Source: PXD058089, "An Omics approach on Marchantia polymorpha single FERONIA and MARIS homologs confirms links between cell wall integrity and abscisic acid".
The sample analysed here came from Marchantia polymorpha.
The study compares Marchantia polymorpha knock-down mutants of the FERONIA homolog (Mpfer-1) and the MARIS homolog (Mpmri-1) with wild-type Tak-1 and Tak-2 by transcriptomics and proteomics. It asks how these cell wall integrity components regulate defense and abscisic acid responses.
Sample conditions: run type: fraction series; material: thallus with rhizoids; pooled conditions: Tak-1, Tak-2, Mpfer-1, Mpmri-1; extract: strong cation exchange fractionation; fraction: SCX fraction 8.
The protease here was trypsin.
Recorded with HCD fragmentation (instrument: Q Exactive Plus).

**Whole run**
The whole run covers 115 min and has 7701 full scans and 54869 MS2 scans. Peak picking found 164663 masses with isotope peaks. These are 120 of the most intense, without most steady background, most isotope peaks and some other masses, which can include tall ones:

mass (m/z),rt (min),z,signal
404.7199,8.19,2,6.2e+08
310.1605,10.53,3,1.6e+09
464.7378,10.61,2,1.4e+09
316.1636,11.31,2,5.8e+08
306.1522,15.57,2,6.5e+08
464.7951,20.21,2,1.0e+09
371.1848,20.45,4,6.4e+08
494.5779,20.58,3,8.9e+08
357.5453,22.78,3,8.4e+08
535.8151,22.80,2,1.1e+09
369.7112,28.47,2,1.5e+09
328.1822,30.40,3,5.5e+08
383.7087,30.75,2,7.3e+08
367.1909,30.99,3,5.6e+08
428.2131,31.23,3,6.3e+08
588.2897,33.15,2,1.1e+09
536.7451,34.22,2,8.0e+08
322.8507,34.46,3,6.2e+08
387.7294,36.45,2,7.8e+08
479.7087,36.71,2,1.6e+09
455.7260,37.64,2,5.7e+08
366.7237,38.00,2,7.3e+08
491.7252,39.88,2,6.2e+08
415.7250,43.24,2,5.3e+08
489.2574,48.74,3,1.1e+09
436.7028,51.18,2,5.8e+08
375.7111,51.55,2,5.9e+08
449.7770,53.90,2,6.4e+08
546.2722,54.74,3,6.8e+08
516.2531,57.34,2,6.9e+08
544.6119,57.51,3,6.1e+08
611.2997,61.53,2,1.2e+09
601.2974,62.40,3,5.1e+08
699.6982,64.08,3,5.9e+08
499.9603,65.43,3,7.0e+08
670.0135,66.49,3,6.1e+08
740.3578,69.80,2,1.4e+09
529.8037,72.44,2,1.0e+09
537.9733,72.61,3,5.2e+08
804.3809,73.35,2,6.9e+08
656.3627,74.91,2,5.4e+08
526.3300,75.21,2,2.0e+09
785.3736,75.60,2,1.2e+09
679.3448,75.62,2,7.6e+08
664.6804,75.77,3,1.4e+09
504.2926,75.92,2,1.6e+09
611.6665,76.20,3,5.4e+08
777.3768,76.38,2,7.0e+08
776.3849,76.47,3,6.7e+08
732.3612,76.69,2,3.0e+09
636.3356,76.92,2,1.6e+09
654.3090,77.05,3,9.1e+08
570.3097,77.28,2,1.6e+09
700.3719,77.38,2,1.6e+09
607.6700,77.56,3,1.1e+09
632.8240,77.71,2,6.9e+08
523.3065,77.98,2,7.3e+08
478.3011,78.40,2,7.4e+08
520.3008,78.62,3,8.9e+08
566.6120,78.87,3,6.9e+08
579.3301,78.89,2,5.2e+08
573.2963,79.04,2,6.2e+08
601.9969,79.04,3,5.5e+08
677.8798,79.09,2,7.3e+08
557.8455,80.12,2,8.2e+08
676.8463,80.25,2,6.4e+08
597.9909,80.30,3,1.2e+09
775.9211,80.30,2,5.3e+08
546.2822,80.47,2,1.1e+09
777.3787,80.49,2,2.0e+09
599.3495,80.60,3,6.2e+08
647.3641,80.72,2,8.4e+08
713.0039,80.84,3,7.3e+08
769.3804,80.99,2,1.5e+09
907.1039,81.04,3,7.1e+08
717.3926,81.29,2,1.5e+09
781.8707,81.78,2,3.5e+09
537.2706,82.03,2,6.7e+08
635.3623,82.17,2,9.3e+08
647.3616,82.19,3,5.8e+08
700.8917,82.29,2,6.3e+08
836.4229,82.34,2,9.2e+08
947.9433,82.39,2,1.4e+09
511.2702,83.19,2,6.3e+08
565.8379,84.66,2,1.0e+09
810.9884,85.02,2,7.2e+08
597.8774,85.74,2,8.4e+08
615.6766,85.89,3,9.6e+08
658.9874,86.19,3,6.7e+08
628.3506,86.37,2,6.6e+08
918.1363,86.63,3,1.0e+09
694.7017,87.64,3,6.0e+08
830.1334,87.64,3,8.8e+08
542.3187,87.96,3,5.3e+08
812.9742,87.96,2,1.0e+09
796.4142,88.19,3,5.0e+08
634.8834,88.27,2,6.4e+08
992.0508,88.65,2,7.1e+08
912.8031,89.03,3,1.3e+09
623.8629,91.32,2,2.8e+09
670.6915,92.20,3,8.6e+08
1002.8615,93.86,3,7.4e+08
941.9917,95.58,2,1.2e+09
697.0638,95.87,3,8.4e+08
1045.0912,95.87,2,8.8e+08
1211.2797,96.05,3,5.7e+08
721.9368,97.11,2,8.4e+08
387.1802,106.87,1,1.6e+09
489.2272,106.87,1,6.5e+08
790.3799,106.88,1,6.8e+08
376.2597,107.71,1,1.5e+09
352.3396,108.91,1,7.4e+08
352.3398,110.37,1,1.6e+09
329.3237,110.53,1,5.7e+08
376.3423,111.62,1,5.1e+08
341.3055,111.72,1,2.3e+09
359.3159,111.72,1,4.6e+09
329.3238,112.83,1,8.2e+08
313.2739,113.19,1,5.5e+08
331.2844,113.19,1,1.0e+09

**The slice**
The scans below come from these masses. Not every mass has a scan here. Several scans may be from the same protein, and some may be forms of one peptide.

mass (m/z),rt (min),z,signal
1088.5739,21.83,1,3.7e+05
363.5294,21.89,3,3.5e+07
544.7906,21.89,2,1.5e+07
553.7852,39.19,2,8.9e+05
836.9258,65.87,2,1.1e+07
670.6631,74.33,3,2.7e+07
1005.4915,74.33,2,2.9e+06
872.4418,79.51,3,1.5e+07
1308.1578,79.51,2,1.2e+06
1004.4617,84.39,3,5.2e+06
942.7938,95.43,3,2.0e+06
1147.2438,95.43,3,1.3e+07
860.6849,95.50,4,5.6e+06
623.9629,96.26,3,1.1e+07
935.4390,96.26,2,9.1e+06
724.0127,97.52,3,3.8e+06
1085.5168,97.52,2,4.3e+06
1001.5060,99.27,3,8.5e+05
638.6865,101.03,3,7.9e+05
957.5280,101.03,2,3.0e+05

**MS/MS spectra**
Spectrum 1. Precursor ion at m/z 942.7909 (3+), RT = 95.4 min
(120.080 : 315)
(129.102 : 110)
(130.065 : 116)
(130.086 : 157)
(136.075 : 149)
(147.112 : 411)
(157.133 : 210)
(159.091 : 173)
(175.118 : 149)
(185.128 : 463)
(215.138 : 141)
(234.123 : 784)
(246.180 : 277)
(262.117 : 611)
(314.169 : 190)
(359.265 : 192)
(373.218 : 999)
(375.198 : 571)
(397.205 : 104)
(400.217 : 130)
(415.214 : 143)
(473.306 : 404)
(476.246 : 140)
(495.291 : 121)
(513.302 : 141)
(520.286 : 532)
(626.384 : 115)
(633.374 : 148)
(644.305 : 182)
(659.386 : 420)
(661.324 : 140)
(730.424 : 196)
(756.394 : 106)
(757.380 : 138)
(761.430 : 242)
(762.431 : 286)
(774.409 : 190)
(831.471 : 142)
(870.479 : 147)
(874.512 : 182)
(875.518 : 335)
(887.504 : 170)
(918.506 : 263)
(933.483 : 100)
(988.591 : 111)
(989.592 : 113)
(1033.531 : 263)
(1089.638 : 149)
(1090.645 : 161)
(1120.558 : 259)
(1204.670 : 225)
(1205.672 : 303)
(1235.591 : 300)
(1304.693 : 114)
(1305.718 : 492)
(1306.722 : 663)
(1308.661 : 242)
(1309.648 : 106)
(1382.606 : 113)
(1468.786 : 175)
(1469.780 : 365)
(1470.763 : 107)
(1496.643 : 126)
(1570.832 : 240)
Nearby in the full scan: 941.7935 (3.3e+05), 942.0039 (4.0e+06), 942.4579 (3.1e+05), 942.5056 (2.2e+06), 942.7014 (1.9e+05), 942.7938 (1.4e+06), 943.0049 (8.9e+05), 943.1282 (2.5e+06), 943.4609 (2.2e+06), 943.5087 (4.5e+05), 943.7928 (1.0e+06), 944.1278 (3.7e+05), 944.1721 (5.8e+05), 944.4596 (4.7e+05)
Fragment matches:
m/z 147.11: y(1)
m/z 246.18: y(2)
m/z 359.27: y(3)
m/z 473.31: y(4)
m/z 659.39: y(5)
m/z 730.42: y(6)
m/z 831.47: y(7)
m/z 918.51: y(8)
m/z 1033.53: y(9)
m/z 1120.56: y(10)
m/z 1235.59: y(11)
m/z 1382.61: y(12)
m/z 1496.64: y(13)
m/z 262.12: b(2)
m/z 375.20: b(3)
m/z 476.25: b(4)
m/z 661.32: b(7)
m/z 774.41: b(8)
m/z 887.50: b(9)
m/z 129.10: y(1)-H2O
m/z 130.09: y(1)-NH3
m/z 644.31: b(7)-NH3
m/z 756.39: b(8)-H2O
m/z 757.38: b(8)-NH3
m/z 870.48: b(9)-NH3
m/z 234.12: a(2)
m/z 215.14: int(LT)
m/z 120.08: Imm-F
m/z 159.09: Imm-W
Best candidate: NFLTGGALLLSDQNM[Oxidation]DSDSTAWNLVK
Conf.: 99%
From: Peroxidase (AXG93_1847s1520, A0A176VGG8)
Apparently also in the isolation window: LAETYTDTLLQLFPTR, charge 2, m/z 941.50; its peaks: y(1) 175.12, b(2) 185.13, b(3) 314.17, y(3) 373.22, b(4) 415.21, y(4) 520.29, y(6) 761.43, y(7) 874.51

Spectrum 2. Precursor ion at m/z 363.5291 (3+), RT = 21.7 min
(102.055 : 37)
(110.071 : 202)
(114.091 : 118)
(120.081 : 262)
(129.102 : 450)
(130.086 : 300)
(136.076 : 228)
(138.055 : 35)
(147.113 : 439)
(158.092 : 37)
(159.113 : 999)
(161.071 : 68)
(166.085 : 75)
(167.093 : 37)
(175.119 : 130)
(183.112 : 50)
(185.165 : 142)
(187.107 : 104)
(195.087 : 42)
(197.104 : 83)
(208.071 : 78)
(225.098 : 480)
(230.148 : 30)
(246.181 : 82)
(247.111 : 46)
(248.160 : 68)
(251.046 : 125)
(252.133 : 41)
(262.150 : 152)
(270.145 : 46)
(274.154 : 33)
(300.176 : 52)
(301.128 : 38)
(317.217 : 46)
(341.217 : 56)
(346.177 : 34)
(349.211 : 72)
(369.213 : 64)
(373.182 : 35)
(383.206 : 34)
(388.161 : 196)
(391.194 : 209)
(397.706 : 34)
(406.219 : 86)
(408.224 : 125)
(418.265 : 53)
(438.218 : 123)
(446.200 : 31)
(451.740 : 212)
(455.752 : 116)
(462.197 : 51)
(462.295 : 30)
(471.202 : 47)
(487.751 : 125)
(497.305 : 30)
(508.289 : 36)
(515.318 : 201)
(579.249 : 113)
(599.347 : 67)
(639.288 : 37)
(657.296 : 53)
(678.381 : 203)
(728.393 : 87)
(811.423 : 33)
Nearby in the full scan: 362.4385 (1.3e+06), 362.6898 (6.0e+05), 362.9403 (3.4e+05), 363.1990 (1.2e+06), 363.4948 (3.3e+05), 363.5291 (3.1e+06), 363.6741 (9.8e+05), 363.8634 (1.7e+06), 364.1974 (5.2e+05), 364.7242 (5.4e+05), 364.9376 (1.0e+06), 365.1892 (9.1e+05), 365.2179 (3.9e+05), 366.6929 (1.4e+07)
Fragment matches:
m/z 147.11: y(1)
m/z 246.18: y(2)
m/z 317.22: y(3)
m/z 159.11: y(3)++
m/z 418.27: y(4)
m/z 515.32: y(5)
m/z 678.38: y(6)
m/z 408.22: y(7)++
m/z 451.74: y(8)++
m/z 187.11: b(2)
m/z 129.10: y(1)-H2O
m/z 130.09: y(1)-NH3
m/z 497.31: y(5)-H2O
m/z 197.10: int(SH-CO)
m/z 225.10: int(SH)
m/z 252.13: int(PTA-H2O)
m/z 270.15: int(PTA)
m/z 301.13: int(HY)
m/z 369.21: int(PTAV)
m/z 388.16: int(SHY)
m/z 110.07: Imm-H
m/z 136.08: Imm-Y
Best candidate: SVSHYPTAVK
Conf.: 99%
From: Uncharacterized protein (Mp_6g14820, A0AAF6BS44)

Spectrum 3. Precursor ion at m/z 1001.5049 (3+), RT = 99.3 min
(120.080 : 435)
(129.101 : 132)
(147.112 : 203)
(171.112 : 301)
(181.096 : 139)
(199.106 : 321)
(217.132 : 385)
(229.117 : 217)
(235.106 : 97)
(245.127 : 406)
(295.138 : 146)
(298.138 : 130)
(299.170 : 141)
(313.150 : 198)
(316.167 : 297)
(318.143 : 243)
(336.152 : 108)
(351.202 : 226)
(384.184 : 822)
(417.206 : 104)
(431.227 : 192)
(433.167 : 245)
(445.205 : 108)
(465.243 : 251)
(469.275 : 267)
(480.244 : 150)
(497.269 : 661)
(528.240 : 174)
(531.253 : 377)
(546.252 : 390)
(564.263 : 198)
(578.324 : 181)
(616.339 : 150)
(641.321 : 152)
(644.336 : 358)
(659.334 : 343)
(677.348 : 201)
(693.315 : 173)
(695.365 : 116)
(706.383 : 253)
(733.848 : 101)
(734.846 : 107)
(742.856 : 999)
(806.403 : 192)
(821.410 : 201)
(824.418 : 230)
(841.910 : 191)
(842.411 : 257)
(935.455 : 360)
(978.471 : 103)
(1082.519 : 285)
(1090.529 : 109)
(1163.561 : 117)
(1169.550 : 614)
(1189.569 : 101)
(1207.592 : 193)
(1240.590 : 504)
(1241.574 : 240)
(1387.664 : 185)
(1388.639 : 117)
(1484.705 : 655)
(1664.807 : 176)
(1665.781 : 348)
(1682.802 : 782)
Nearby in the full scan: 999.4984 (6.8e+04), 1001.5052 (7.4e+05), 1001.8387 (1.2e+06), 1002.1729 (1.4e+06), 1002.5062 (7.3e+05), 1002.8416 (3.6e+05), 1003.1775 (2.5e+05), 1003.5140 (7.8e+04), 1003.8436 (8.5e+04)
Fragment matches:
m/z 147.11: y(1)
m/z 351.20: y(3)
m/z 465.24: y(4)
m/z 578.32: y(5)
m/z 706.38: y(6)
m/z 821.41: y(7)
m/z 935.46: y(8)
m/z 1082.52: y(9)
m/z 1169.55: y(10)
m/z 1240.59: y(11)
m/z 1387.66: y(12)
m/z 1484.71: y(13)
m/z 742.86: y(13)++
m/z 1682.80: y(15)
m/z 841.91: y(15)++
m/z 1163.56: y(21)++
m/z 229.12: b(2)
m/z 564.26: b(5)
m/z 677.35: b(6)
m/z 824.42: b(7)
m/z 1207.59: b(11)
m/z 129.10: y(1)-H2O
m/z 733.85: y(13)-H2O++
m/z 1664.81: y(15)-H2O
m/z 1665.78: y(15)-NH3
m/z 298.14: b(3)-H2O
m/z 445.21: b(4)-H2O
m/z 546.25: b(5)-H2O
m/z 659.33: b(6)-H2O
m/z 806.40: b(7)-H2O
m/z 1189.57: b(11)-H2O
m/z 171.11: int(PT-CO)
m/z 181.10: int(PT-H2O)
m/z 199.11: int(PT)
m/z 217.13: int(FP-CO)
m/z 235.11: int(SF)
m/z 245.13: int(FP)
m/z 295.14: int(PTN-H2O)
m/z 299.17: int(NAL)
m/z 313.15: int(PTN)
m/z 318.14: int(SFT-H2O)
m/z 336.15: int(SFT)
m/z 384.18: int(PTNA)
m/z 497.27: int(PTNAL)
m/z 120.08: Imm-F
m/z 842.41: y(15)++ isotope
Best candidate: LDSFTIFPTNALPTPFASFNDQLNGFK
Conf.: 99%
From: Peroxidase (AXG93_1847s1520, A0A176VGG8)

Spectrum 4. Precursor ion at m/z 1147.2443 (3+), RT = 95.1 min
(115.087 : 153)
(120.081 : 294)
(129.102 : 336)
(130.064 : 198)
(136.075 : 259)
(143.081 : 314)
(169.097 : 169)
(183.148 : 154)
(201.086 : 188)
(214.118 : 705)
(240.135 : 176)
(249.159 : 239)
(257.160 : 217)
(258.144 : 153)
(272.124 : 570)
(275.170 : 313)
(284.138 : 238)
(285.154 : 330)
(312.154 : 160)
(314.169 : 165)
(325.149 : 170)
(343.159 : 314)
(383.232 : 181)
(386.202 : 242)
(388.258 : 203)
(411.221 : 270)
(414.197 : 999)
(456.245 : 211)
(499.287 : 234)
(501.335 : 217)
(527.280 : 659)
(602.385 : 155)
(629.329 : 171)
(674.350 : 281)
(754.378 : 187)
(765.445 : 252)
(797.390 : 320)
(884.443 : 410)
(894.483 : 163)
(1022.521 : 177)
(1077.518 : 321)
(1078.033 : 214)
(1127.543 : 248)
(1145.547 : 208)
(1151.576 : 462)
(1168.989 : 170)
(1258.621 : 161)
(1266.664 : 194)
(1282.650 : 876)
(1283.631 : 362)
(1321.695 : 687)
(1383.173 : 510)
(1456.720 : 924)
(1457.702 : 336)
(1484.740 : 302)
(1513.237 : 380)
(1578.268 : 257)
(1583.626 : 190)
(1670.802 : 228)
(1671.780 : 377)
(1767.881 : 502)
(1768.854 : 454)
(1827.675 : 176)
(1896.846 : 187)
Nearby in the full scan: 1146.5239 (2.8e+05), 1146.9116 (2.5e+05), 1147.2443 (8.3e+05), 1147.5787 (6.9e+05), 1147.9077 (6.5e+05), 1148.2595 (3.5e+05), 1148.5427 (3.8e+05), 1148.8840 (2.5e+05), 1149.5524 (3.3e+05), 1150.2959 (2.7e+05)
Fragment matches:
m/z 275.17: y(2)
m/z 388.26: y(3)
m/z 501.34: y(4)
m/z 602.39: y(5)
m/z 765.45: y(6)
m/z 383.23: y(6)++
m/z 894.48: y(7)
m/z 1151.58: y(9)
m/z 1321.70: y(11)
m/z 1484.74: y(12)
m/z 1670.80: y(13)
m/z 1767.88: y(14)
m/z 884.44: y(14)++
m/z 1077.52: y(17)++
m/z 1282.65: y(21)++
m/z 1383.17: y(23)++
m/z 1456.72: y(24)++
m/z 1513.24: y(25)++
m/z 143.08: b(2)
m/z 214.12: b(3)
m/z 285.15: b(4)
m/z 414.20: b(5)
m/z 527.28: b(6)
m/z 674.35: b(7)
m/z 1768.85: b(17)
m/z 129.10: y(1)-H2O
m/z 257.16: y(2)-H2O
m/z 258.14: y(2)-NH3
m/z 115.09: a(2)
m/z 386.20: a(5)
m/z 499.29: a(6)
m/z 201.09: int(AE)
m/z 272.12: int(AAE)
m/z 284.14: int(PW)
m/z 312.15: int(PDV)
m/z 314.17: int(AEI)
m/z 343.16: int(AAAE)
m/z 411.22: int(PDVV)
m/z 120.08: Imm-F
m/z 136.08: Imm-Y
Best candidate: AAAAEIFSNPDVVKEEPWYGIEQEYTLLQK isolated at M+1
Conf.: 99%
From: glutamine synthetase (MARPO_0085s0097, A0A2R6WJ73)

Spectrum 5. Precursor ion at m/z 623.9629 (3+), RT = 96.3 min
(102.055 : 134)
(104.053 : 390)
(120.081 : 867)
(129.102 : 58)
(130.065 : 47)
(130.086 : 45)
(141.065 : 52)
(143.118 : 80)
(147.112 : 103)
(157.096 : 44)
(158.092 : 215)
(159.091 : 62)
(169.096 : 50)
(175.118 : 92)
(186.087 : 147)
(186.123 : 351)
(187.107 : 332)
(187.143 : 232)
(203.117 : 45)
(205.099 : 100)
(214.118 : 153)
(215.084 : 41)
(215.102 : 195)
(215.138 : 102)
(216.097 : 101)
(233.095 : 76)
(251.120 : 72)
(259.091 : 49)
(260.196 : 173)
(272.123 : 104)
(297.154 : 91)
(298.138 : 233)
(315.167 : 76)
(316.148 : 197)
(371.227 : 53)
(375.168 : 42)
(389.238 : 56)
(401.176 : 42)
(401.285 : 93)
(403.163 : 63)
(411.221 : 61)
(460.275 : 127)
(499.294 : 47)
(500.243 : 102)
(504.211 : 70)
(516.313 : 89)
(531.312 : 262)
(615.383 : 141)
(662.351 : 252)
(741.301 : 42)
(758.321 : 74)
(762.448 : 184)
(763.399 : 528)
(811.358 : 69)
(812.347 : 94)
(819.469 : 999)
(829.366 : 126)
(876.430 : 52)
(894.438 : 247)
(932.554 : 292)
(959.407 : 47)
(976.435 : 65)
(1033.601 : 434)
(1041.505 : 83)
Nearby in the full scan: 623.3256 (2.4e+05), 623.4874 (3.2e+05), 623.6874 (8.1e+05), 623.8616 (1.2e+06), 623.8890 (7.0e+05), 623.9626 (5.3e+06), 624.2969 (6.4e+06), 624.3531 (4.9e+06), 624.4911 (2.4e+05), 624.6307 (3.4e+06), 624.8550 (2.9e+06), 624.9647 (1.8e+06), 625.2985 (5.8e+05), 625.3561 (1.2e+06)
Fragment matches:
m/z 147.11: y(1)
m/z 260.20: y(2)
m/z 389.24: y(3)
m/z 460.28: y(4)
m/z 531.31: y(5)
m/z 662.35: y(6)
m/z 763.40: y(7)
m/z 894.44: y(8)
m/z 1041.51: y(9)
m/z 186.09: b(2)
m/z 401.18: b(4)
m/z 500.24: b(5)
m/z 829.37: b(8)
m/z 976.44: b(9)
m/z 129.10: y(1)-H2O
m/z 130.09: y(1)-NH3
m/z 371.23: y(3)-H2O
m/z 876.43: y(8)-H2O
m/z 741.30: b(7)-NH3
m/z 811.36: b(8)-H2O
m/z 812.35: b(8)-NH3
m/z 959.41: b(9)-NH3
m/z 158.09: a(2)
m/z 205.10: int(MT-CO)
m/z 215.08: int(MT-H2O)
m/z 216.10: int(TN)
m/z 233.10: int(MT)
m/z 259.09: int(EE)
m/z 272.12: int(AAE)
m/z 375.17: int(TMAA)
m/z 403.16: int(MAAE)
m/z 102.06: Imm-E
m/z 104.05: Imm-M
m/z 120.08: Imm-F
Best candidate: NATNVEEAFMTMAAEIK
Conf.: 99%
From: Uncharacterized protein (AXG93_1154s1290, A0A176WT31)
Apparently also in the isolation window: NVTLGFVDLLR, charge 2, m/z 623.86; its peaks: y(1) 175.12, b(2) 214.12, b(3) 315.17, y(3) 401.29, y(4) 516.31, y(5) 615.38, y(6) 762.45, y(7) 819.47, y(8) 932.55, y(9) 1033.60

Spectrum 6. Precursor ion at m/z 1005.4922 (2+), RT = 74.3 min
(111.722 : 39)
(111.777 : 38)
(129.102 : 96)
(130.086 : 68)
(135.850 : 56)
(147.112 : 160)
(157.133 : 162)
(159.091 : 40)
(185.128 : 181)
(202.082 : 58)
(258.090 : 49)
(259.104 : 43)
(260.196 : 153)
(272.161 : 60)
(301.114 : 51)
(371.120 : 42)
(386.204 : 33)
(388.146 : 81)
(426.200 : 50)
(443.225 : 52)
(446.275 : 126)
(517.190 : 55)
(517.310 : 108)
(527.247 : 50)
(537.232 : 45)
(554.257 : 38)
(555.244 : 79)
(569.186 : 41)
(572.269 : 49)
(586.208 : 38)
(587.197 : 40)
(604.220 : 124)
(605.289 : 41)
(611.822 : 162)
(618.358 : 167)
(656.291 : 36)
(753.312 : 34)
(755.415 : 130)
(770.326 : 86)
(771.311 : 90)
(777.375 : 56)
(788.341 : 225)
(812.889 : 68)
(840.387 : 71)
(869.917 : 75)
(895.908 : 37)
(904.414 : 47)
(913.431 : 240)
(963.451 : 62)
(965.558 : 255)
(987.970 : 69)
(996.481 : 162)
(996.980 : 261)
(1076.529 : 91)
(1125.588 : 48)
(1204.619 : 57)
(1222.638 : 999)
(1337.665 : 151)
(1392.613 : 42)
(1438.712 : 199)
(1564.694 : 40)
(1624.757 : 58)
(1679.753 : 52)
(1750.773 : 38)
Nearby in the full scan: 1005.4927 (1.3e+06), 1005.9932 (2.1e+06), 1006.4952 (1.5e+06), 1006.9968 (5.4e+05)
Fragment matches:
m/z 147.11: y(1)
m/z 260.20: y(2)
m/z 446.28: y(3)
m/z 517.31: y(4)
m/z 618.36: y(5)
m/z 755.42: y(6)
m/z 965.56: y(8)
m/z 1125.59: y(9)
m/z 1222.64: y(10)
m/z 611.82: y(10)++
m/z 1337.67: y(11)
m/z 1438.71: y(12)
m/z 1624.76: y(14)
m/z 812.89: y(14)++
m/z 869.92: y(15)++
m/z 913.43: y(16)++
m/z 185.13: b(2)
m/z 272.16: b(3)
m/z 386.20: b(4)
m/z 443.23: b(5)
m/z 572.27: b(6)
m/z 788.34: b(8)
m/z 1392.61: b(13)
m/z 1564.69: b(15)
m/z 1750.77: b(16)
m/z 129.10: y(1)-H2O
m/z 130.09: y(1)-NH3
m/z 1204.62: y(10)-H2O
m/z 904.41: y(16)-H2O++
m/z 426.20: b(5)-NH3
m/z 554.26: b(6)-H2O
m/z 555.24: b(6)-NH3
m/z 656.29: b(7)-NH3
m/z 770.33: b(8)-H2O
m/z 771.31: b(8)-NH3
m/z 157.13: a(2)
m/z 996.48: prec-H2O++
m/z 996.98: prec-NH3++
m/z 202.08: int(SN)
m/z 258.09: int(PC[Carbamidomethyl])
m/z 259.10: int(SNG)
m/z 301.11: int(NGE)
m/z 388.15: int(SNGE)
m/z 605.29: int(PC[Carbamidomethyl]PLH)
m/z 159.09: Imm-W
Best candidate: ALSNGETDPC[Carbamidomethyl]PLHTAWLK
Conf.: 99%
From: Uncharacterized protein (Mp_6g14820, A0AAF6BS44)

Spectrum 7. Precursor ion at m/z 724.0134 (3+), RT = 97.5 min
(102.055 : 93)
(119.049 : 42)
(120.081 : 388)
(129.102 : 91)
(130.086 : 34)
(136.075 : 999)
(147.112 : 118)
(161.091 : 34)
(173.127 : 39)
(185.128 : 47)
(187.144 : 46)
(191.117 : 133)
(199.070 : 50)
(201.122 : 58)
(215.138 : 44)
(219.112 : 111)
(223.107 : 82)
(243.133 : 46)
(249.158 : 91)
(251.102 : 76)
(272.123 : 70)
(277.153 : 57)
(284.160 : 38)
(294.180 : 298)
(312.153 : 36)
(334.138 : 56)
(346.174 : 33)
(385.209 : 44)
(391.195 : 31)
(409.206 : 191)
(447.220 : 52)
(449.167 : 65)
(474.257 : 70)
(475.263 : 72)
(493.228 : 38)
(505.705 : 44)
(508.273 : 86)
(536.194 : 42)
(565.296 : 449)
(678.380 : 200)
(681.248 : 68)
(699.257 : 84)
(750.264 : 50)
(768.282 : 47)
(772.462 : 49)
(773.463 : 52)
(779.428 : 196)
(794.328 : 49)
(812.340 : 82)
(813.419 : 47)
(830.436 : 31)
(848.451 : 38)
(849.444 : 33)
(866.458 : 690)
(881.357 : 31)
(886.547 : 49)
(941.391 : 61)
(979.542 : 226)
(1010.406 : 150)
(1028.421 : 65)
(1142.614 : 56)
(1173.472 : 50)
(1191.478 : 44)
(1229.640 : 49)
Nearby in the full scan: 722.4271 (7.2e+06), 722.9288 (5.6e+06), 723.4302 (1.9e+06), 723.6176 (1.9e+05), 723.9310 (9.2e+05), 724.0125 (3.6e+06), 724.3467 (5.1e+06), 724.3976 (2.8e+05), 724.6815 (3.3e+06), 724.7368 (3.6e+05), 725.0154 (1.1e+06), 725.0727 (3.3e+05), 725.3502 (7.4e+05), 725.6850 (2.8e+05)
Fragment matches:
m/z 147.11: y(1)
m/z 294.18: y(2)
m/z 409.21: y(3)
m/z 508.27: y(4)
m/z 565.30: y(5)
m/z 678.38: y(6)
m/z 779.43: y(7)
m/z 866.46: y(8)
m/z 979.54: y(9)
m/z 1142.61: y(10)
m/z 1229.64: y(11)
m/z 219.11: b(2)
m/z 334.14: b(3)
m/z 449.17: b(4)
m/z 536.19: b(5)
m/z 699.26: b(6)
m/z 812.34: b(7)
m/z 941.39: b(8)
m/z 1028.42: b(9)
m/z 1191.48: b(10)
m/z 129.10: y(1)-H2O
m/z 130.09: y(1)-NH3
m/z 277.15: y(2)-NH3
m/z 391.20: y(3)-H2O
m/z 848.45: y(8)-H2O
m/z 681.25: b(6)-H2O
m/z 794.33: b(7)-H2O
m/z 1010.41: b(9)-H2O
m/z 1173.47: b(10)-H2O
m/z 191.12: a(2)
m/z 173.13: int(IS-CO)
m/z 187.14: int(TI-CO)
m/z 201.12: int(IS)
m/z 215.14: int(TI)
m/z 223.11: int(SY-CO)
m/z 243.13: int(LE)
m/z 251.10: int(SY)
m/z 272.12: int(GVD)
m/z 385.21: int(IGVD)
m/z 493.23: int(SYLE)
m/z 102.06: Imm-E
m/z 120.08: Imm-F
m/z 136.08: Imm-Y
Best candidate: FADDSYLESYISTIGVDFK
Conf.: 99%
From: Uncharacterized protein (AXG93_1154s1290, A0A176WT31)

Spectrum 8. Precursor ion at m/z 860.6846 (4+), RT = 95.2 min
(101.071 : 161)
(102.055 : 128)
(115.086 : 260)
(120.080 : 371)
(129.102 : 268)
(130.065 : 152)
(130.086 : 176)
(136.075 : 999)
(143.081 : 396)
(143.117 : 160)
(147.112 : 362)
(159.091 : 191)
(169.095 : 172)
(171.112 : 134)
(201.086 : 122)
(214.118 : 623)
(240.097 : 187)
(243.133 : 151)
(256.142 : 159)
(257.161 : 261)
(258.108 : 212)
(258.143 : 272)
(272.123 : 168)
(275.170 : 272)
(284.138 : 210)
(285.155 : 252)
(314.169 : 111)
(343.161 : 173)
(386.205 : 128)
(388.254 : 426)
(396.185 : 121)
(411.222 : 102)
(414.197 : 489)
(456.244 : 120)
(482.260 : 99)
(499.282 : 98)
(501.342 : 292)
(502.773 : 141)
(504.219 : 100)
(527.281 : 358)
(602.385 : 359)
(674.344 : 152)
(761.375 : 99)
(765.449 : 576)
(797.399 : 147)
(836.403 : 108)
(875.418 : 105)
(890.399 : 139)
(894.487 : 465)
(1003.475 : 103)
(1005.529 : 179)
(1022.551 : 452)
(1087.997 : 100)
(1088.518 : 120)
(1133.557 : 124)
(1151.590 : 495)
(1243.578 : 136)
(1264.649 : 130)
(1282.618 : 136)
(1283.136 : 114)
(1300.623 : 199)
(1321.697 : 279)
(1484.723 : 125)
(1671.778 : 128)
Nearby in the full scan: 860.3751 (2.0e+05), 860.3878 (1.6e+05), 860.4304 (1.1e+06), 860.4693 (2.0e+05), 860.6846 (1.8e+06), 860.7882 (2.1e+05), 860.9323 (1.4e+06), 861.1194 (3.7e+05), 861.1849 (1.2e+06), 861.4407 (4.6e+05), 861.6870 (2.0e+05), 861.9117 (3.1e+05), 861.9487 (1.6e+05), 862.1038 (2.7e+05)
Fragment matches:
m/z 147.11: y(1)
m/z 275.17: y(2)
m/z 388.25: y(3)
m/z 501.34: y(4)
m/z 602.39: y(5)
m/z 765.45: y(6)
m/z 894.49: y(7)
m/z 1022.55: y(8)
m/z 1151.59: y(9)
m/z 1321.70: y(11)
m/z 143.08: b(2)
m/z 214.12: b(3)
m/z 285.16: b(4)
m/z 414.20: b(5)
m/z 527.28: b(6)
m/z 674.34: b(7)
m/z 761.38: b(8)
m/z 875.42: b(9)
m/z 129.10: y(1)-H2O
m/z 130.09: y(1)-NH3
m/z 257.16: y(2)-H2O
m/z 258.14: y(2)-NH3
m/z 1005.53: y(8)-NH3
m/z 502.77: y(8)-H2O++
m/z 396.19: b(5)-H2O
m/z 115.09: a(2)
m/z 386.21: a(5)
m/z 499.28: a(6)
m/z 143.12: int(GI-CO)
m/z 171.11: int(GI)
m/z 201.09: int(AE)
m/z 240.10: int(EQ-H2O)
m/z 243.13: int(EI)
m/z 256.14: int(PW-CO)
m/z 258.11: int(EQ)
m/z 272.12: int(AAE)
m/z 284.14: int(PW)
m/z 314.17: int(AEI)
m/z 343.16: int(AAAE)
m/z 411.22: int(PDVV)
m/z 504.22: int(PWYG)
m/z 101.07: Imm-Q
m/z 102.06: Imm-E
m/z 120.08: Imm-F
m/z 136.08: Imm-Y
m/z 159.09: Imm-W
Best candidate: AAAAEIFSNPDVVKEEPWYGIEQEYTLLQK isolated at M+1
Conf.: 99%
From: glutamine synthetase (MARPO_0085s0097, A0A2R6WJ73)

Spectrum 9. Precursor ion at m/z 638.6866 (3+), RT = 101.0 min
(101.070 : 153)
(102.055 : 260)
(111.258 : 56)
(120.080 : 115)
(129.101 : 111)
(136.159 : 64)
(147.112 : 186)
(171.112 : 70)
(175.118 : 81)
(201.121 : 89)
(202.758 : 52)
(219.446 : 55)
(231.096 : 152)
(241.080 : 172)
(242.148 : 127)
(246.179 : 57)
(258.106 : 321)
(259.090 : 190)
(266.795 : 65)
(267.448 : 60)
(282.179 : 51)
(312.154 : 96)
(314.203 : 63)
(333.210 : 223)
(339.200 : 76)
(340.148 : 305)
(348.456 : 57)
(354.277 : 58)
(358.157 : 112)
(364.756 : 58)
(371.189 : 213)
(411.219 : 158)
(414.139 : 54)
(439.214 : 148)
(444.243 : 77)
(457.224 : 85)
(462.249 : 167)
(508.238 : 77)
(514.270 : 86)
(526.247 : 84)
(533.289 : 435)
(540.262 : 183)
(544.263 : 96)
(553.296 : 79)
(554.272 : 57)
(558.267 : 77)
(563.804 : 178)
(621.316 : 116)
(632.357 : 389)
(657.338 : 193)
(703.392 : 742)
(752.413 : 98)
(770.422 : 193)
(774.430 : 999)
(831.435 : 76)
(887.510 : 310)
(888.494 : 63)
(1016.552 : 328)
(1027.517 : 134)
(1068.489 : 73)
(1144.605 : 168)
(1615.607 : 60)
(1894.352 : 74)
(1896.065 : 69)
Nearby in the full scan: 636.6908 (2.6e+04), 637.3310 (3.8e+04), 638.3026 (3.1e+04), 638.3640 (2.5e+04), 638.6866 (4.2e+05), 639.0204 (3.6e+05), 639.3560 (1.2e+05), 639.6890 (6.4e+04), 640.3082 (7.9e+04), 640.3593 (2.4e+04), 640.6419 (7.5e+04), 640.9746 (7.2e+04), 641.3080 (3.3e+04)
Fragment matches:
m/z 147.11: y(1)
m/z 246.18: y(2)
m/z 333.21: y(3)
m/z 462.25: y(4)
m/z 533.29: y(5)
m/z 632.36: y(6)
m/z 703.39: y(7)
m/z 774.43: y(8)
m/z 887.51: y(9)
m/z 1016.55: y(10)
m/z 1144.61: y(11)
m/z 259.09: b(2)
m/z 358.16: b(3)
m/z 457.22: b(4)
m/z 544.26: b(5)
m/z 657.34: b(6)
m/z 770.42: b(7)
m/z 1027.52: b(9)
m/z 129.10: y(1)-H2O
m/z 444.24: y(4)-H2O
m/z 563.80: y(11)-H2O++
m/z 241.08: b(2)-H2O
m/z 340.15: b(3)-H2O
m/z 439.21: b(4)-H2O
m/z 526.25: b(5)-H2O
m/z 752.41: b(7)-H2O
m/z 102.06: a(1)
m/z 231.10: a(2)
m/z 171.11: int(AV)
m/z 201.12: int(SL)
m/z 242.15: int(IQ)
m/z 258.11: int(QE)
m/z 314.20: int(SLI)
m/z 371.19: int(IQE)
m/z 101.07: Imm-Q
Best candidate: EEVVSLIQELAAVAESVK
Conf.: 99%
From: Uncharacterized protein (Mp_6g14820, A0AAF6BS44)

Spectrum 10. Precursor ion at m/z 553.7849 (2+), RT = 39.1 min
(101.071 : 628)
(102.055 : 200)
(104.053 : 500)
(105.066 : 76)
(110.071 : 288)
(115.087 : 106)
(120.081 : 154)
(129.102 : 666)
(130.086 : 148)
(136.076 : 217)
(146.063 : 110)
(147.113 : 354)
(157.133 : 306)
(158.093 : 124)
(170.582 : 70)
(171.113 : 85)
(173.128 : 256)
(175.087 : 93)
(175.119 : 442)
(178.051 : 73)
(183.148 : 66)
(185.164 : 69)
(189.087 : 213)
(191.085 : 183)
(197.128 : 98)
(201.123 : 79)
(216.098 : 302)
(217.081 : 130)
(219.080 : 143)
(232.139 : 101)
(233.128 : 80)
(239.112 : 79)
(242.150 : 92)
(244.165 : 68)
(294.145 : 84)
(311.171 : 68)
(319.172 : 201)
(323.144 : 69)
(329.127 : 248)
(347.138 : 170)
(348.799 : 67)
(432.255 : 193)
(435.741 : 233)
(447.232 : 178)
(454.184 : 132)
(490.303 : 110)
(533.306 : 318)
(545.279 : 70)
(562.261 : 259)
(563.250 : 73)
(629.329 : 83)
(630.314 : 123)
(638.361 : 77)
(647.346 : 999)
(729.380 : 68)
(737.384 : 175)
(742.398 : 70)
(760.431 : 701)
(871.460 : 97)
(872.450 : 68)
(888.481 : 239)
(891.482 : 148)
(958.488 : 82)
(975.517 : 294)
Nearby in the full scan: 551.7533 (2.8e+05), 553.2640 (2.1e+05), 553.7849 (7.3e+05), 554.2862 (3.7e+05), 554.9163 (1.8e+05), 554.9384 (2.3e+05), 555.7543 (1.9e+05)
Fragment matches:
m/z 175.12: y(1)
m/z 232.14: y(2)
m/z 319.17: y(3)
m/z 432.26: y(4)
m/z 533.31: y(5)
m/z 647.35: y(6)
m/z 760.43: y(7)
m/z 888.48: y(8)
m/z 975.52: y(9)
m/z 219.08: b(2)
m/z 347.14: b(3)
m/z 158.09: y(1)-NH3
m/z 629.33: y(6)-H2O
m/z 630.31: y(6)-NH3
m/z 871.46: y(8)-NH3
m/z 435.74: y(8)-H2O++
m/z 958.49: y(9)-NH3
m/z 329.13: b(3)-H2O
m/z 191.09: a(2)
m/z 173.13: int(LS-CO)
m/z 201.12: int(LS)
m/z 216.10: int(SQ)
m/z 242.15: int(QI)
m/z 101.07: Imm-Q
m/z 104.05: Imm-M
Best candidate: MSQINTLSGR
Conf.: 99%
From: Peroxidase (AXG93_1847s1520, A0A176VGG8)

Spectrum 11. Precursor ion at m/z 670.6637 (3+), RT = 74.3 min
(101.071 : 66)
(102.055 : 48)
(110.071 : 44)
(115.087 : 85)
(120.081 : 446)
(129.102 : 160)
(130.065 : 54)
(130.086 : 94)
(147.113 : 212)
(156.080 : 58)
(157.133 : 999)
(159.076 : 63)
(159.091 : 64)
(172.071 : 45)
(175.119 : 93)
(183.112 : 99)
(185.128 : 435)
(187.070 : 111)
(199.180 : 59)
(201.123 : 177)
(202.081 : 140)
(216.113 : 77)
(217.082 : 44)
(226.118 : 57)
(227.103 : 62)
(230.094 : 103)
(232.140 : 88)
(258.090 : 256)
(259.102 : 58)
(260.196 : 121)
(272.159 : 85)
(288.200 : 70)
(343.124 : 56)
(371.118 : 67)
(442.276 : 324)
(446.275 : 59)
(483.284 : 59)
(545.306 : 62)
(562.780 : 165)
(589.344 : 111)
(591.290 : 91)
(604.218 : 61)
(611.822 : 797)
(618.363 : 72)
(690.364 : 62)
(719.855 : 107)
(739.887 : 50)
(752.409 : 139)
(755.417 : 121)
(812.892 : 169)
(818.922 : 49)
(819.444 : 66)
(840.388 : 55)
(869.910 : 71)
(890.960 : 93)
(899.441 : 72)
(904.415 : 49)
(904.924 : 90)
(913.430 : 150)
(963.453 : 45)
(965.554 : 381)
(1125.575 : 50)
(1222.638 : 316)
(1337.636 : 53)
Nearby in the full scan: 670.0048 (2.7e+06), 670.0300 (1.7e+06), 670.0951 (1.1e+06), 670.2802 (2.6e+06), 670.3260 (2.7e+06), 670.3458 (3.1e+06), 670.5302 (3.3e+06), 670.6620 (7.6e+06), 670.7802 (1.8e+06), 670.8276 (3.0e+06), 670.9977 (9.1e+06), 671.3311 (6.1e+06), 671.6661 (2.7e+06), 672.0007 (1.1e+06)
The same neutral mass as scan 6, in a different charge state and at about the same time. Shared peaks include that scan's y(6), y(8), y(9), y(10), y(10)++, y(14)++, y(15)++ and y(16)++.
Fragment matches:
m/z 147.11: y(1)
m/z 260.20: y(2)
m/z 446.28: y(3)
m/z 618.36: y(5)
m/z 755.42: y(6)
m/z 965.55: y(8)
m/z 483.28: y(8)++
m/z 1125.58: y(9)
m/z 1222.64: y(10)
m/z 611.82: y(10)++
m/z 719.86: y(12)++
m/z 812.89: y(14)++
m/z 869.91: y(15)++
m/z 913.43: y(16)++
m/z 185.13: b(2)
m/z 272.16: b(3)
m/z 129.10: y(1)-H2O
m/z 130.09: y(1)-NH3
m/z 904.42: y(16)-H2O++
m/z 157.13: a(2)
m/z 172.07: int(NG)
m/z 183.11: int(LS-H2O)
m/z 187.07: int(GE)
m/z 201.12: int(LS)
m/z 202.08: int(SN)
m/z 217.08: int(TD)
m/z 230.09: int(PC[Carbamidomethyl]-CO)
m/z 258.09: int(PC[Carbamidomethyl])
m/z 259.10: int(SNG)
m/z 102.06: Imm-E
m/z 110.07: Imm-H
m/z 159.09: Imm-W
m/z 904.92: y(16)-H2O++ isotope
Best candidate: ALSNGETDPC[Carbamidomethyl]PLHTAWLK
Conf.: 99%
From: Uncharacterized protein (Mp_6g14820, A0AAF6BS44)
Apparently also in the isolation window: TGGPQM[Oxidation]YFPLGR, charge 2, m/z 670.33; its peaks: b(2) 159.08, y(1) 175.12, y(2) 232.14, y(4) 442.28, y(5) 589.34, y(6) 752.41, y(7) 899.44

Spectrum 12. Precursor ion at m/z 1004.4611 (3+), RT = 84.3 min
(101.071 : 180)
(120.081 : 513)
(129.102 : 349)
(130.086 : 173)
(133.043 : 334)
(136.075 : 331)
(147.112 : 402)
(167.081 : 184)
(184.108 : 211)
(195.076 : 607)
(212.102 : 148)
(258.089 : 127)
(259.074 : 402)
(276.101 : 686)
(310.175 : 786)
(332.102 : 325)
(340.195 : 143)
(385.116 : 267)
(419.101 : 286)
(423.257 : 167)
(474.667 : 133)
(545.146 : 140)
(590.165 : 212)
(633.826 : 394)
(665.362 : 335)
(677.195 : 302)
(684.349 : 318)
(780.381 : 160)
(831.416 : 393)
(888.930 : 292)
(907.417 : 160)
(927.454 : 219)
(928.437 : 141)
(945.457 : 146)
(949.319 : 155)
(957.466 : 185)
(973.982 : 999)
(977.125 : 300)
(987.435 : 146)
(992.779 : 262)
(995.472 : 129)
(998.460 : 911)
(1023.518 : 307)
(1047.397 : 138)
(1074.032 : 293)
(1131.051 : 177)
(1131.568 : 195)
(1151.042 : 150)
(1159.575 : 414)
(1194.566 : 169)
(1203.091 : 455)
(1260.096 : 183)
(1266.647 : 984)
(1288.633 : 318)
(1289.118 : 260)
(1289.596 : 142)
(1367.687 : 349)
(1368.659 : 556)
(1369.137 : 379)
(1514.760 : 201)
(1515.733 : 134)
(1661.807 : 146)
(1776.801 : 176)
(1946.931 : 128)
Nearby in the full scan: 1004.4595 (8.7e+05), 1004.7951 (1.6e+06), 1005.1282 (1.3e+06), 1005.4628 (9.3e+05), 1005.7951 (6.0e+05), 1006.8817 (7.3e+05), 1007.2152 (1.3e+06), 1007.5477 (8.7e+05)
Fragment matches:
m/z 147.11: y(1)
m/z 310.18: y(2)
m/z 423.26: y(3)
m/z 665.36: y(5)
m/z 780.38: y(6)
m/z 927.45: y(7)
m/z 1266.65: y(10)
m/z 633.83: y(10)++
m/z 1367.69: y(11)
m/z 684.35: y(11)++
m/z 1514.76: y(12)
m/z 1661.81: y(13)
m/z 831.42: y(13)++
m/z 888.93: y(14)++
m/z 945.46: y(15)++
m/z 1946.93: y(16)
m/z 973.98: y(16)++
m/z 1023.52: y(17)++
m/z 1074.03: y(18)++
m/z 1131.05: y(19)++
m/z 1159.58: y(20)++
m/z 1203.09: y(21)++
m/z 1260.10: y(22)++
m/z 1288.63: y(23)++
m/z 276.10: b(2)
m/z 129.10: y(1)-H2O
m/z 130.09: y(1)-NH3
m/z 1151.04: y(20)-NH3++
m/z 1194.57: y(21)-NH3++
m/z 212.10: b(2)-CH4SO
m/z 258.09: b(2)-H2O
m/z 259.07: b(2)-NH3
m/z 419.10: b(3)-NH3
m/z 590.17: b(5)-NH3
m/z 677.20: b(6)-NH3
m/z 949.32: b(9)-NH3
m/z 1047.40: b(10)-H2O
m/z 101.07: a(1)
m/z 998.46: prec-H2O+++
m/z 332.10: int(C[Carbamidomethyl]GN)
m/z 340.20: int(PNK)
m/z 120.08: Imm-F
m/z 133.04: Imm-C(cam)
m/z 136.08: Imm-Y
Best candidate: QM[Oxidation]C[Carbamidomethyl]GNSGNTVGIDFFTPNKFDNQIYK
Conf.: 99%
From: Peroxidase (AXG93_1847s1520, A0A176VGG8)

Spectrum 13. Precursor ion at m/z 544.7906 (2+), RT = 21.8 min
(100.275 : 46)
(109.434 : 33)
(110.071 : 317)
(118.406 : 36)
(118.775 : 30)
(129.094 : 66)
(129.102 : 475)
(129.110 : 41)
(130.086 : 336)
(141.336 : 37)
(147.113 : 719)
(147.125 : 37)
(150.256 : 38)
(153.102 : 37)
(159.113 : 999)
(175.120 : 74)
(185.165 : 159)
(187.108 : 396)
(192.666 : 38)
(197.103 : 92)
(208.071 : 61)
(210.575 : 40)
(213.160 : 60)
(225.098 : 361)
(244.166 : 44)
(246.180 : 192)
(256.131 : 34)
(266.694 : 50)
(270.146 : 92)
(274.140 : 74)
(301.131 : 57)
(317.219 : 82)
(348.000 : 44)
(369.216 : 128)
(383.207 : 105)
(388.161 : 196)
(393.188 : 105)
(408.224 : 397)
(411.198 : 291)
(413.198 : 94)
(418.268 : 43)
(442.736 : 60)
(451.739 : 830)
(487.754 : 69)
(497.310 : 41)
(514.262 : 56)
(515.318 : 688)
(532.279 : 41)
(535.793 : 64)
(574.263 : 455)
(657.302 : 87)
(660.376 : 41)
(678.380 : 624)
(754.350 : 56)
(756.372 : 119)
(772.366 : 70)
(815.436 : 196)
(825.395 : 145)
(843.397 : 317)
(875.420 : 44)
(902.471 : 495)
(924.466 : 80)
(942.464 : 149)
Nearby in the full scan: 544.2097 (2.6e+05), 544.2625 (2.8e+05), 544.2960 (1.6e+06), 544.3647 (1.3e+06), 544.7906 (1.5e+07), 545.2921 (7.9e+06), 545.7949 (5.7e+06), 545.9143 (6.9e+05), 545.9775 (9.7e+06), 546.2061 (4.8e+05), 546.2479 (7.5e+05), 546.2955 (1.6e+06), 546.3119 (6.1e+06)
Same neutral mass as scan 2, at another charge and at about the same time. The peaks in common include scan 2's y(1), y(2), y(3), y(4), y(5), y(6), y(7)++ and y(8)++.
Fragment matches:
m/z 147.11: y(1)
m/z 246.18: y(2)
m/z 317.22: y(3)
m/z 418.27: y(4)
m/z 515.32: y(5)
m/z 678.38: y(6)
m/z 815.44: y(7)
m/z 408.22: y(7)++
m/z 902.47: y(8)
m/z 451.74: y(8)++
m/z 187.11: b(2)
m/z 274.14: b(3)
m/z 411.20: b(4)
m/z 574.26: b(5)
m/z 772.37: b(7)
m/z 843.40: b(8)
m/z 942.46: b(9)
m/z 129.10: y(1)-H2O
m/z 130.09: y(1)-NH3
m/z 497.31: y(5)-H2O
m/z 660.38: y(6)-H2O
m/z 442.74: y(8)-H2O++
m/z 256.13: b(3)-H2O
m/z 393.19: b(4)-H2O
m/z 754.35: b(7)-H2O
m/z 825.40: b(8)-H2O
m/z 413.20: b(8)-H2O++
m/z 924.47: b(9)-H2O
m/z 159.11: a(2)
m/z 197.10: int(SH-CO)
m/z 225.10: int(SH)
m/z 270.15: int(PTA)
m/z 301.13: int(HY)
m/z 369.22: int(PTAV)
m/z 388.16: int(SHY)
m/z 110.07: Imm-H
Best candidate: SVSHYPTAVK
Conf.: 99%
From: Uncharacterized protein (Mp_6g14820, A0AAF6BS44)

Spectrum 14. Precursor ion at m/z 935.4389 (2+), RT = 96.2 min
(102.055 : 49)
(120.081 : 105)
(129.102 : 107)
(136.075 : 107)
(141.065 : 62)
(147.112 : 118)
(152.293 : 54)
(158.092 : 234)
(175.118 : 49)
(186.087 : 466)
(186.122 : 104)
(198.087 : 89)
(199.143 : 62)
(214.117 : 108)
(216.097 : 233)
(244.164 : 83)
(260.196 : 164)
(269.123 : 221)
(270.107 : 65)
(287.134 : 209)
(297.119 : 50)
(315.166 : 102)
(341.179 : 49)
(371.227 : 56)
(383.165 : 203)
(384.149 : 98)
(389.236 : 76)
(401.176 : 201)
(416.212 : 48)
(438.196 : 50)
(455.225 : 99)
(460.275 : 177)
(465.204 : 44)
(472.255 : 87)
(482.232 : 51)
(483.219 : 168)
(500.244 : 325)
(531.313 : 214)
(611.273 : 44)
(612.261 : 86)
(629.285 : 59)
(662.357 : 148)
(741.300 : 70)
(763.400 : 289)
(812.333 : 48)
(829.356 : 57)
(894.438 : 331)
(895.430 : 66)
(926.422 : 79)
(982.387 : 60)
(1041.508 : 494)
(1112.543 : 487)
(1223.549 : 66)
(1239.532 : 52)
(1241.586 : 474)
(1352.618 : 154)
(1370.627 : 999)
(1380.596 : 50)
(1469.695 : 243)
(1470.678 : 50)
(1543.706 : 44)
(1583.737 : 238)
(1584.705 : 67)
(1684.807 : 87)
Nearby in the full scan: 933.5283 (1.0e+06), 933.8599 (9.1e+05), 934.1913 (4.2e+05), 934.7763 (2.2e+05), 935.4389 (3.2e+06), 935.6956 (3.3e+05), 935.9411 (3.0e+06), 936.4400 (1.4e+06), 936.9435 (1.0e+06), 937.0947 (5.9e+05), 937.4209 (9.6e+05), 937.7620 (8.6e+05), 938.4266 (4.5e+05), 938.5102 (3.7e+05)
Same neutral mass as scan 5, at another charge and at about the same time. Shared peaks include scan 5's y(2), y(3), y(4), y(5), y(6), y(7), y(8) and y(9).
Fragment matches:
m/z 147.11: y(1)
m/z 260.20: y(2)
m/z 389.24: y(3)
m/z 460.28: y(4)
m/z 531.31: y(5)
m/z 662.36: y(6)
m/z 763.40: y(7)
m/z 894.44: y(8)
m/z 1041.51: y(9)
m/z 1112.54: y(10)
m/z 1241.59: y(11)
m/z 1370.63: y(12)
m/z 1469.70: y(13)
m/z 1583.74: y(14)
m/z 186.09: b(2)
m/z 287.13: b(3)
m/z 401.18: b(4)
m/z 500.24: b(5)
m/z 629.29: b(6)
m/z 129.10: y(1)-H2O
m/z 371.23: y(3)-H2O
m/z 1352.62: y(12)-H2O
m/z 269.12: b(3)-H2O
m/z 270.11: b(3)-NH3
m/z 383.17: b(4)-H2O
m/z 384.15: b(4)-NH3
m/z 482.23: b(5)-H2O
m/z 483.22: b(5)-NH3
m/z 611.27: b(6)-H2O
m/z 612.26: b(6)-NH3
m/z 741.30: b(7)-NH3
m/z 812.33: b(8)-NH3
m/z 158.09: a(2)
m/z 926.42: prec-H2O++
m/z 186.12: int(NV-CO)
m/z 198.09: int(TN-H2O)
m/z 214.12: int(NV)
m/z 216.10: int(TN)
m/z 315.17: int(TNV)
m/z 102.06: Imm-E
m/z 120.08: Imm-F
Best candidate: NATNVEEAFMTMAAEIK
Conf.: 99%
From: Uncharacterized protein (AXG93_1154s1290, A0A176WT31)

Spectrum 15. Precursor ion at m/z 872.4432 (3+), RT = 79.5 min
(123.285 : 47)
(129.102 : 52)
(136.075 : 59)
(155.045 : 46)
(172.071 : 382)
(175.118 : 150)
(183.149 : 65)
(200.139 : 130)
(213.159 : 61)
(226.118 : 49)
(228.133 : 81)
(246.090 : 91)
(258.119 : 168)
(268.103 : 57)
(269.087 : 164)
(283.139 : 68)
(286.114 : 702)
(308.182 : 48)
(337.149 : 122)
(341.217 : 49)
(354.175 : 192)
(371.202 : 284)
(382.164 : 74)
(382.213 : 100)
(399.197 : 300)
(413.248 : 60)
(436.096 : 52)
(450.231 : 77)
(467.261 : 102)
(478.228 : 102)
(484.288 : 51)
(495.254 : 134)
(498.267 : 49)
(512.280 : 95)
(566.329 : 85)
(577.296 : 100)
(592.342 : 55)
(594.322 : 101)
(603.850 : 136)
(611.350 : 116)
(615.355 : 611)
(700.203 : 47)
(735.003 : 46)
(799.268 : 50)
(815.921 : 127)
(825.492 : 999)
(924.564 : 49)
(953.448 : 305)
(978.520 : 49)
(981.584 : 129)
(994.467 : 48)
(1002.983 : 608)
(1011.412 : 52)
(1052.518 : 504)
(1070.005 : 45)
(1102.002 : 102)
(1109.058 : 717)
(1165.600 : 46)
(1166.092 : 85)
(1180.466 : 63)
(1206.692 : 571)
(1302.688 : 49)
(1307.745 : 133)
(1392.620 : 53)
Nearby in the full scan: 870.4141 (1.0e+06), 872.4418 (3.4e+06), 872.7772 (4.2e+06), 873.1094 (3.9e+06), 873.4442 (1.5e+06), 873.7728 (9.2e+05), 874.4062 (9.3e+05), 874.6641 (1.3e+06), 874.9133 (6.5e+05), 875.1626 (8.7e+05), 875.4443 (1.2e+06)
Fragment matches:
m/z 175.12: y(1)
m/z 615.36: y(5)
m/z 308.18: y(5)++
m/z 825.49: y(7)
m/z 413.25: y(7)++
m/z 924.56: y(8)
m/z 981.58: y(9)
m/z 1206.69: y(11)
m/z 603.85: y(11)++
m/z 1307.75: y(12)
m/z 815.92: y(14)++
m/z 953.45: y(16)++
m/z 1002.98: y(17)++
m/z 1052.52: y(18)++
m/z 1109.06: y(19)++
m/z 1165.60: y(20)++
m/z 172.07: b(2)
m/z 286.11: b(3)
m/z 399.20: b(4)
m/z 512.28: b(5)
m/z 611.35: b(6)
m/z 994.47: y(17)-NH3++
m/z 155.05: b(2)-NH3
m/z 268.10: b(3)-H2O
m/z 269.09: b(3)-NH3
m/z 495.25: b(5)-NH3
m/z 594.32: b(6)-NH3
m/z 258.12: a(3)
m/z 371.20: a(4)
m/z 484.29: a(5)
m/z 200.14: int(NI-CO)
m/z 213.16: int(LV)
m/z 226.12: int(PQ)
m/z 228.13: int(NI)
m/z 283.14: int(PQG)
m/z 341.22: int(NIL)
m/z 436.10: int(C[Carbamidomethyl]DC[Carbamidomethyl])
m/z 592.34: int(PQGVPI)
m/z 136.08: Imm-Y
m/z 1166.09: y(20)++ isotope
Best candidate: GNNILVVC[Carbamidomethyl]DC[Carbamidomethyl]YTPQGVPIPTNKR
Conf.: 99%
From: glutamine synthetase (MARPO_0085s0097, A0A2R6WJ73)

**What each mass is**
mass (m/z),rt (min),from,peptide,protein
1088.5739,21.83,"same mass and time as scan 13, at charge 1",SVSHYPTAVK,Uncharacterized protein (A0AAF6BS44)
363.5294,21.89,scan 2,SVSHYPTAVK,Uncharacterized protein (A0AAF6BS44)
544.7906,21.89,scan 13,SVSHYPTAVK,Uncharacterized protein (A0AAF6BS44)
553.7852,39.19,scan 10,MSQINTLSGR,Peroxidase (A0A176VGG8)
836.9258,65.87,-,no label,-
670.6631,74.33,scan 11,ALSNGETDPC[Carbamidomethyl]PLHTAWLK,Uncharacterized protein (A0AAF6BS44)
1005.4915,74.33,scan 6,ALSNGETDPC[Carbamidomethyl]PLHTAWLK,Uncharacterized protein (A0AAF6BS44)
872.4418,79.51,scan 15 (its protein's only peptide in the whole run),GNNILVVC[Carbamidomethyl]DC[Carbamidomethyl]YTPQGVPIPTNKR,glutamine synthetase (A0A2R6WJ73) (rests on one peptide)
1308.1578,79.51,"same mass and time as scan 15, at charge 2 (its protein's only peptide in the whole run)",GNNILVVC[Carbamidomethyl]DC[Carbamidomethyl]YTPQGVPIPTNKR,glutamine synthetase (A0A2R6WJ73) (rests on one peptide)
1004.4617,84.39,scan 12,QM[Oxidation]C[Carbamidomethyl]GNSGNTVGIDFFTPNKFDNQIYK,Peroxidase (A0A176VGG8)
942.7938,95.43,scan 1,NFLTGGALLLSDQNM[Oxidation]DSDSTAWNLVK,Peroxidase (A0A176VGG8)
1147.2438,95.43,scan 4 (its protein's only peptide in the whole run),AAAAEIFSNPDVVKEEPWYGIEQEYTLLQK isolated at M+1,glutamine synthetase (A0A2R6WJ73) (rests on one peptide)
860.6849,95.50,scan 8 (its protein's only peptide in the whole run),AAAAEIFSNPDVVKEEPWYGIEQEYTLLQK isolated at M+1,glutamine synthetase (A0A2R6WJ73) (rests on one peptide)
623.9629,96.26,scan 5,NATNVEEAFMTMAAEIK,Uncharacterized protein (A0A176WT31)
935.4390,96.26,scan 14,NATNVEEAFMTMAAEIK,Uncharacterized protein (A0A176WT31)
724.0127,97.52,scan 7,FADDSYLESYISTIGVDFK,Uncharacterized protein (A0A176WT31)
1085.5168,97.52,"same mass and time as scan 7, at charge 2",FADDSYLESYISTIGVDFK,Uncharacterized protein (A0A176WT31)
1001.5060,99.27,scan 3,LDSFTIFPTNALPTPFASFNDQLNGFK,Peroxidase (A0A176VGG8)
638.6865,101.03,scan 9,EEVVSLIQELAAVAESVK,Uncharacterized protein (A0AAF6BS44)
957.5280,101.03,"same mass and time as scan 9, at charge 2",EEVVSLIQELAAVAESVK,Uncharacterized protein (A0AAF6BS44)

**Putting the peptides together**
- Scans 1, 3, 10 and 12: 4 peptides of Peroxidase (AXG93_1847s1520, A0A176VGG8). These scans cover residues 178-204, 253-304 and 324-333 of its 361 residues.
- Scans 2, 6, 9, 11 and 13: 3 peptides of Uncharacterized protein (Mp_6g14820, A0AAF6BS44). These scans cover residues 278-295, 313-322 and 338-355 of its 362 residues.
- Scans 4, 8 and 15: 2 peptides of glutamine synthetase (MARPO_0085s0097, A0A2R6WJ73). These scans cover residues 85-137 of its 217 residues.
- Scans 5, 7 and 14: 2 peptides of Uncharacterized protein (AXG93_1154s1290, A0A176WT31). These scans cover residues 28-46 and 154-170 of its 243 residues.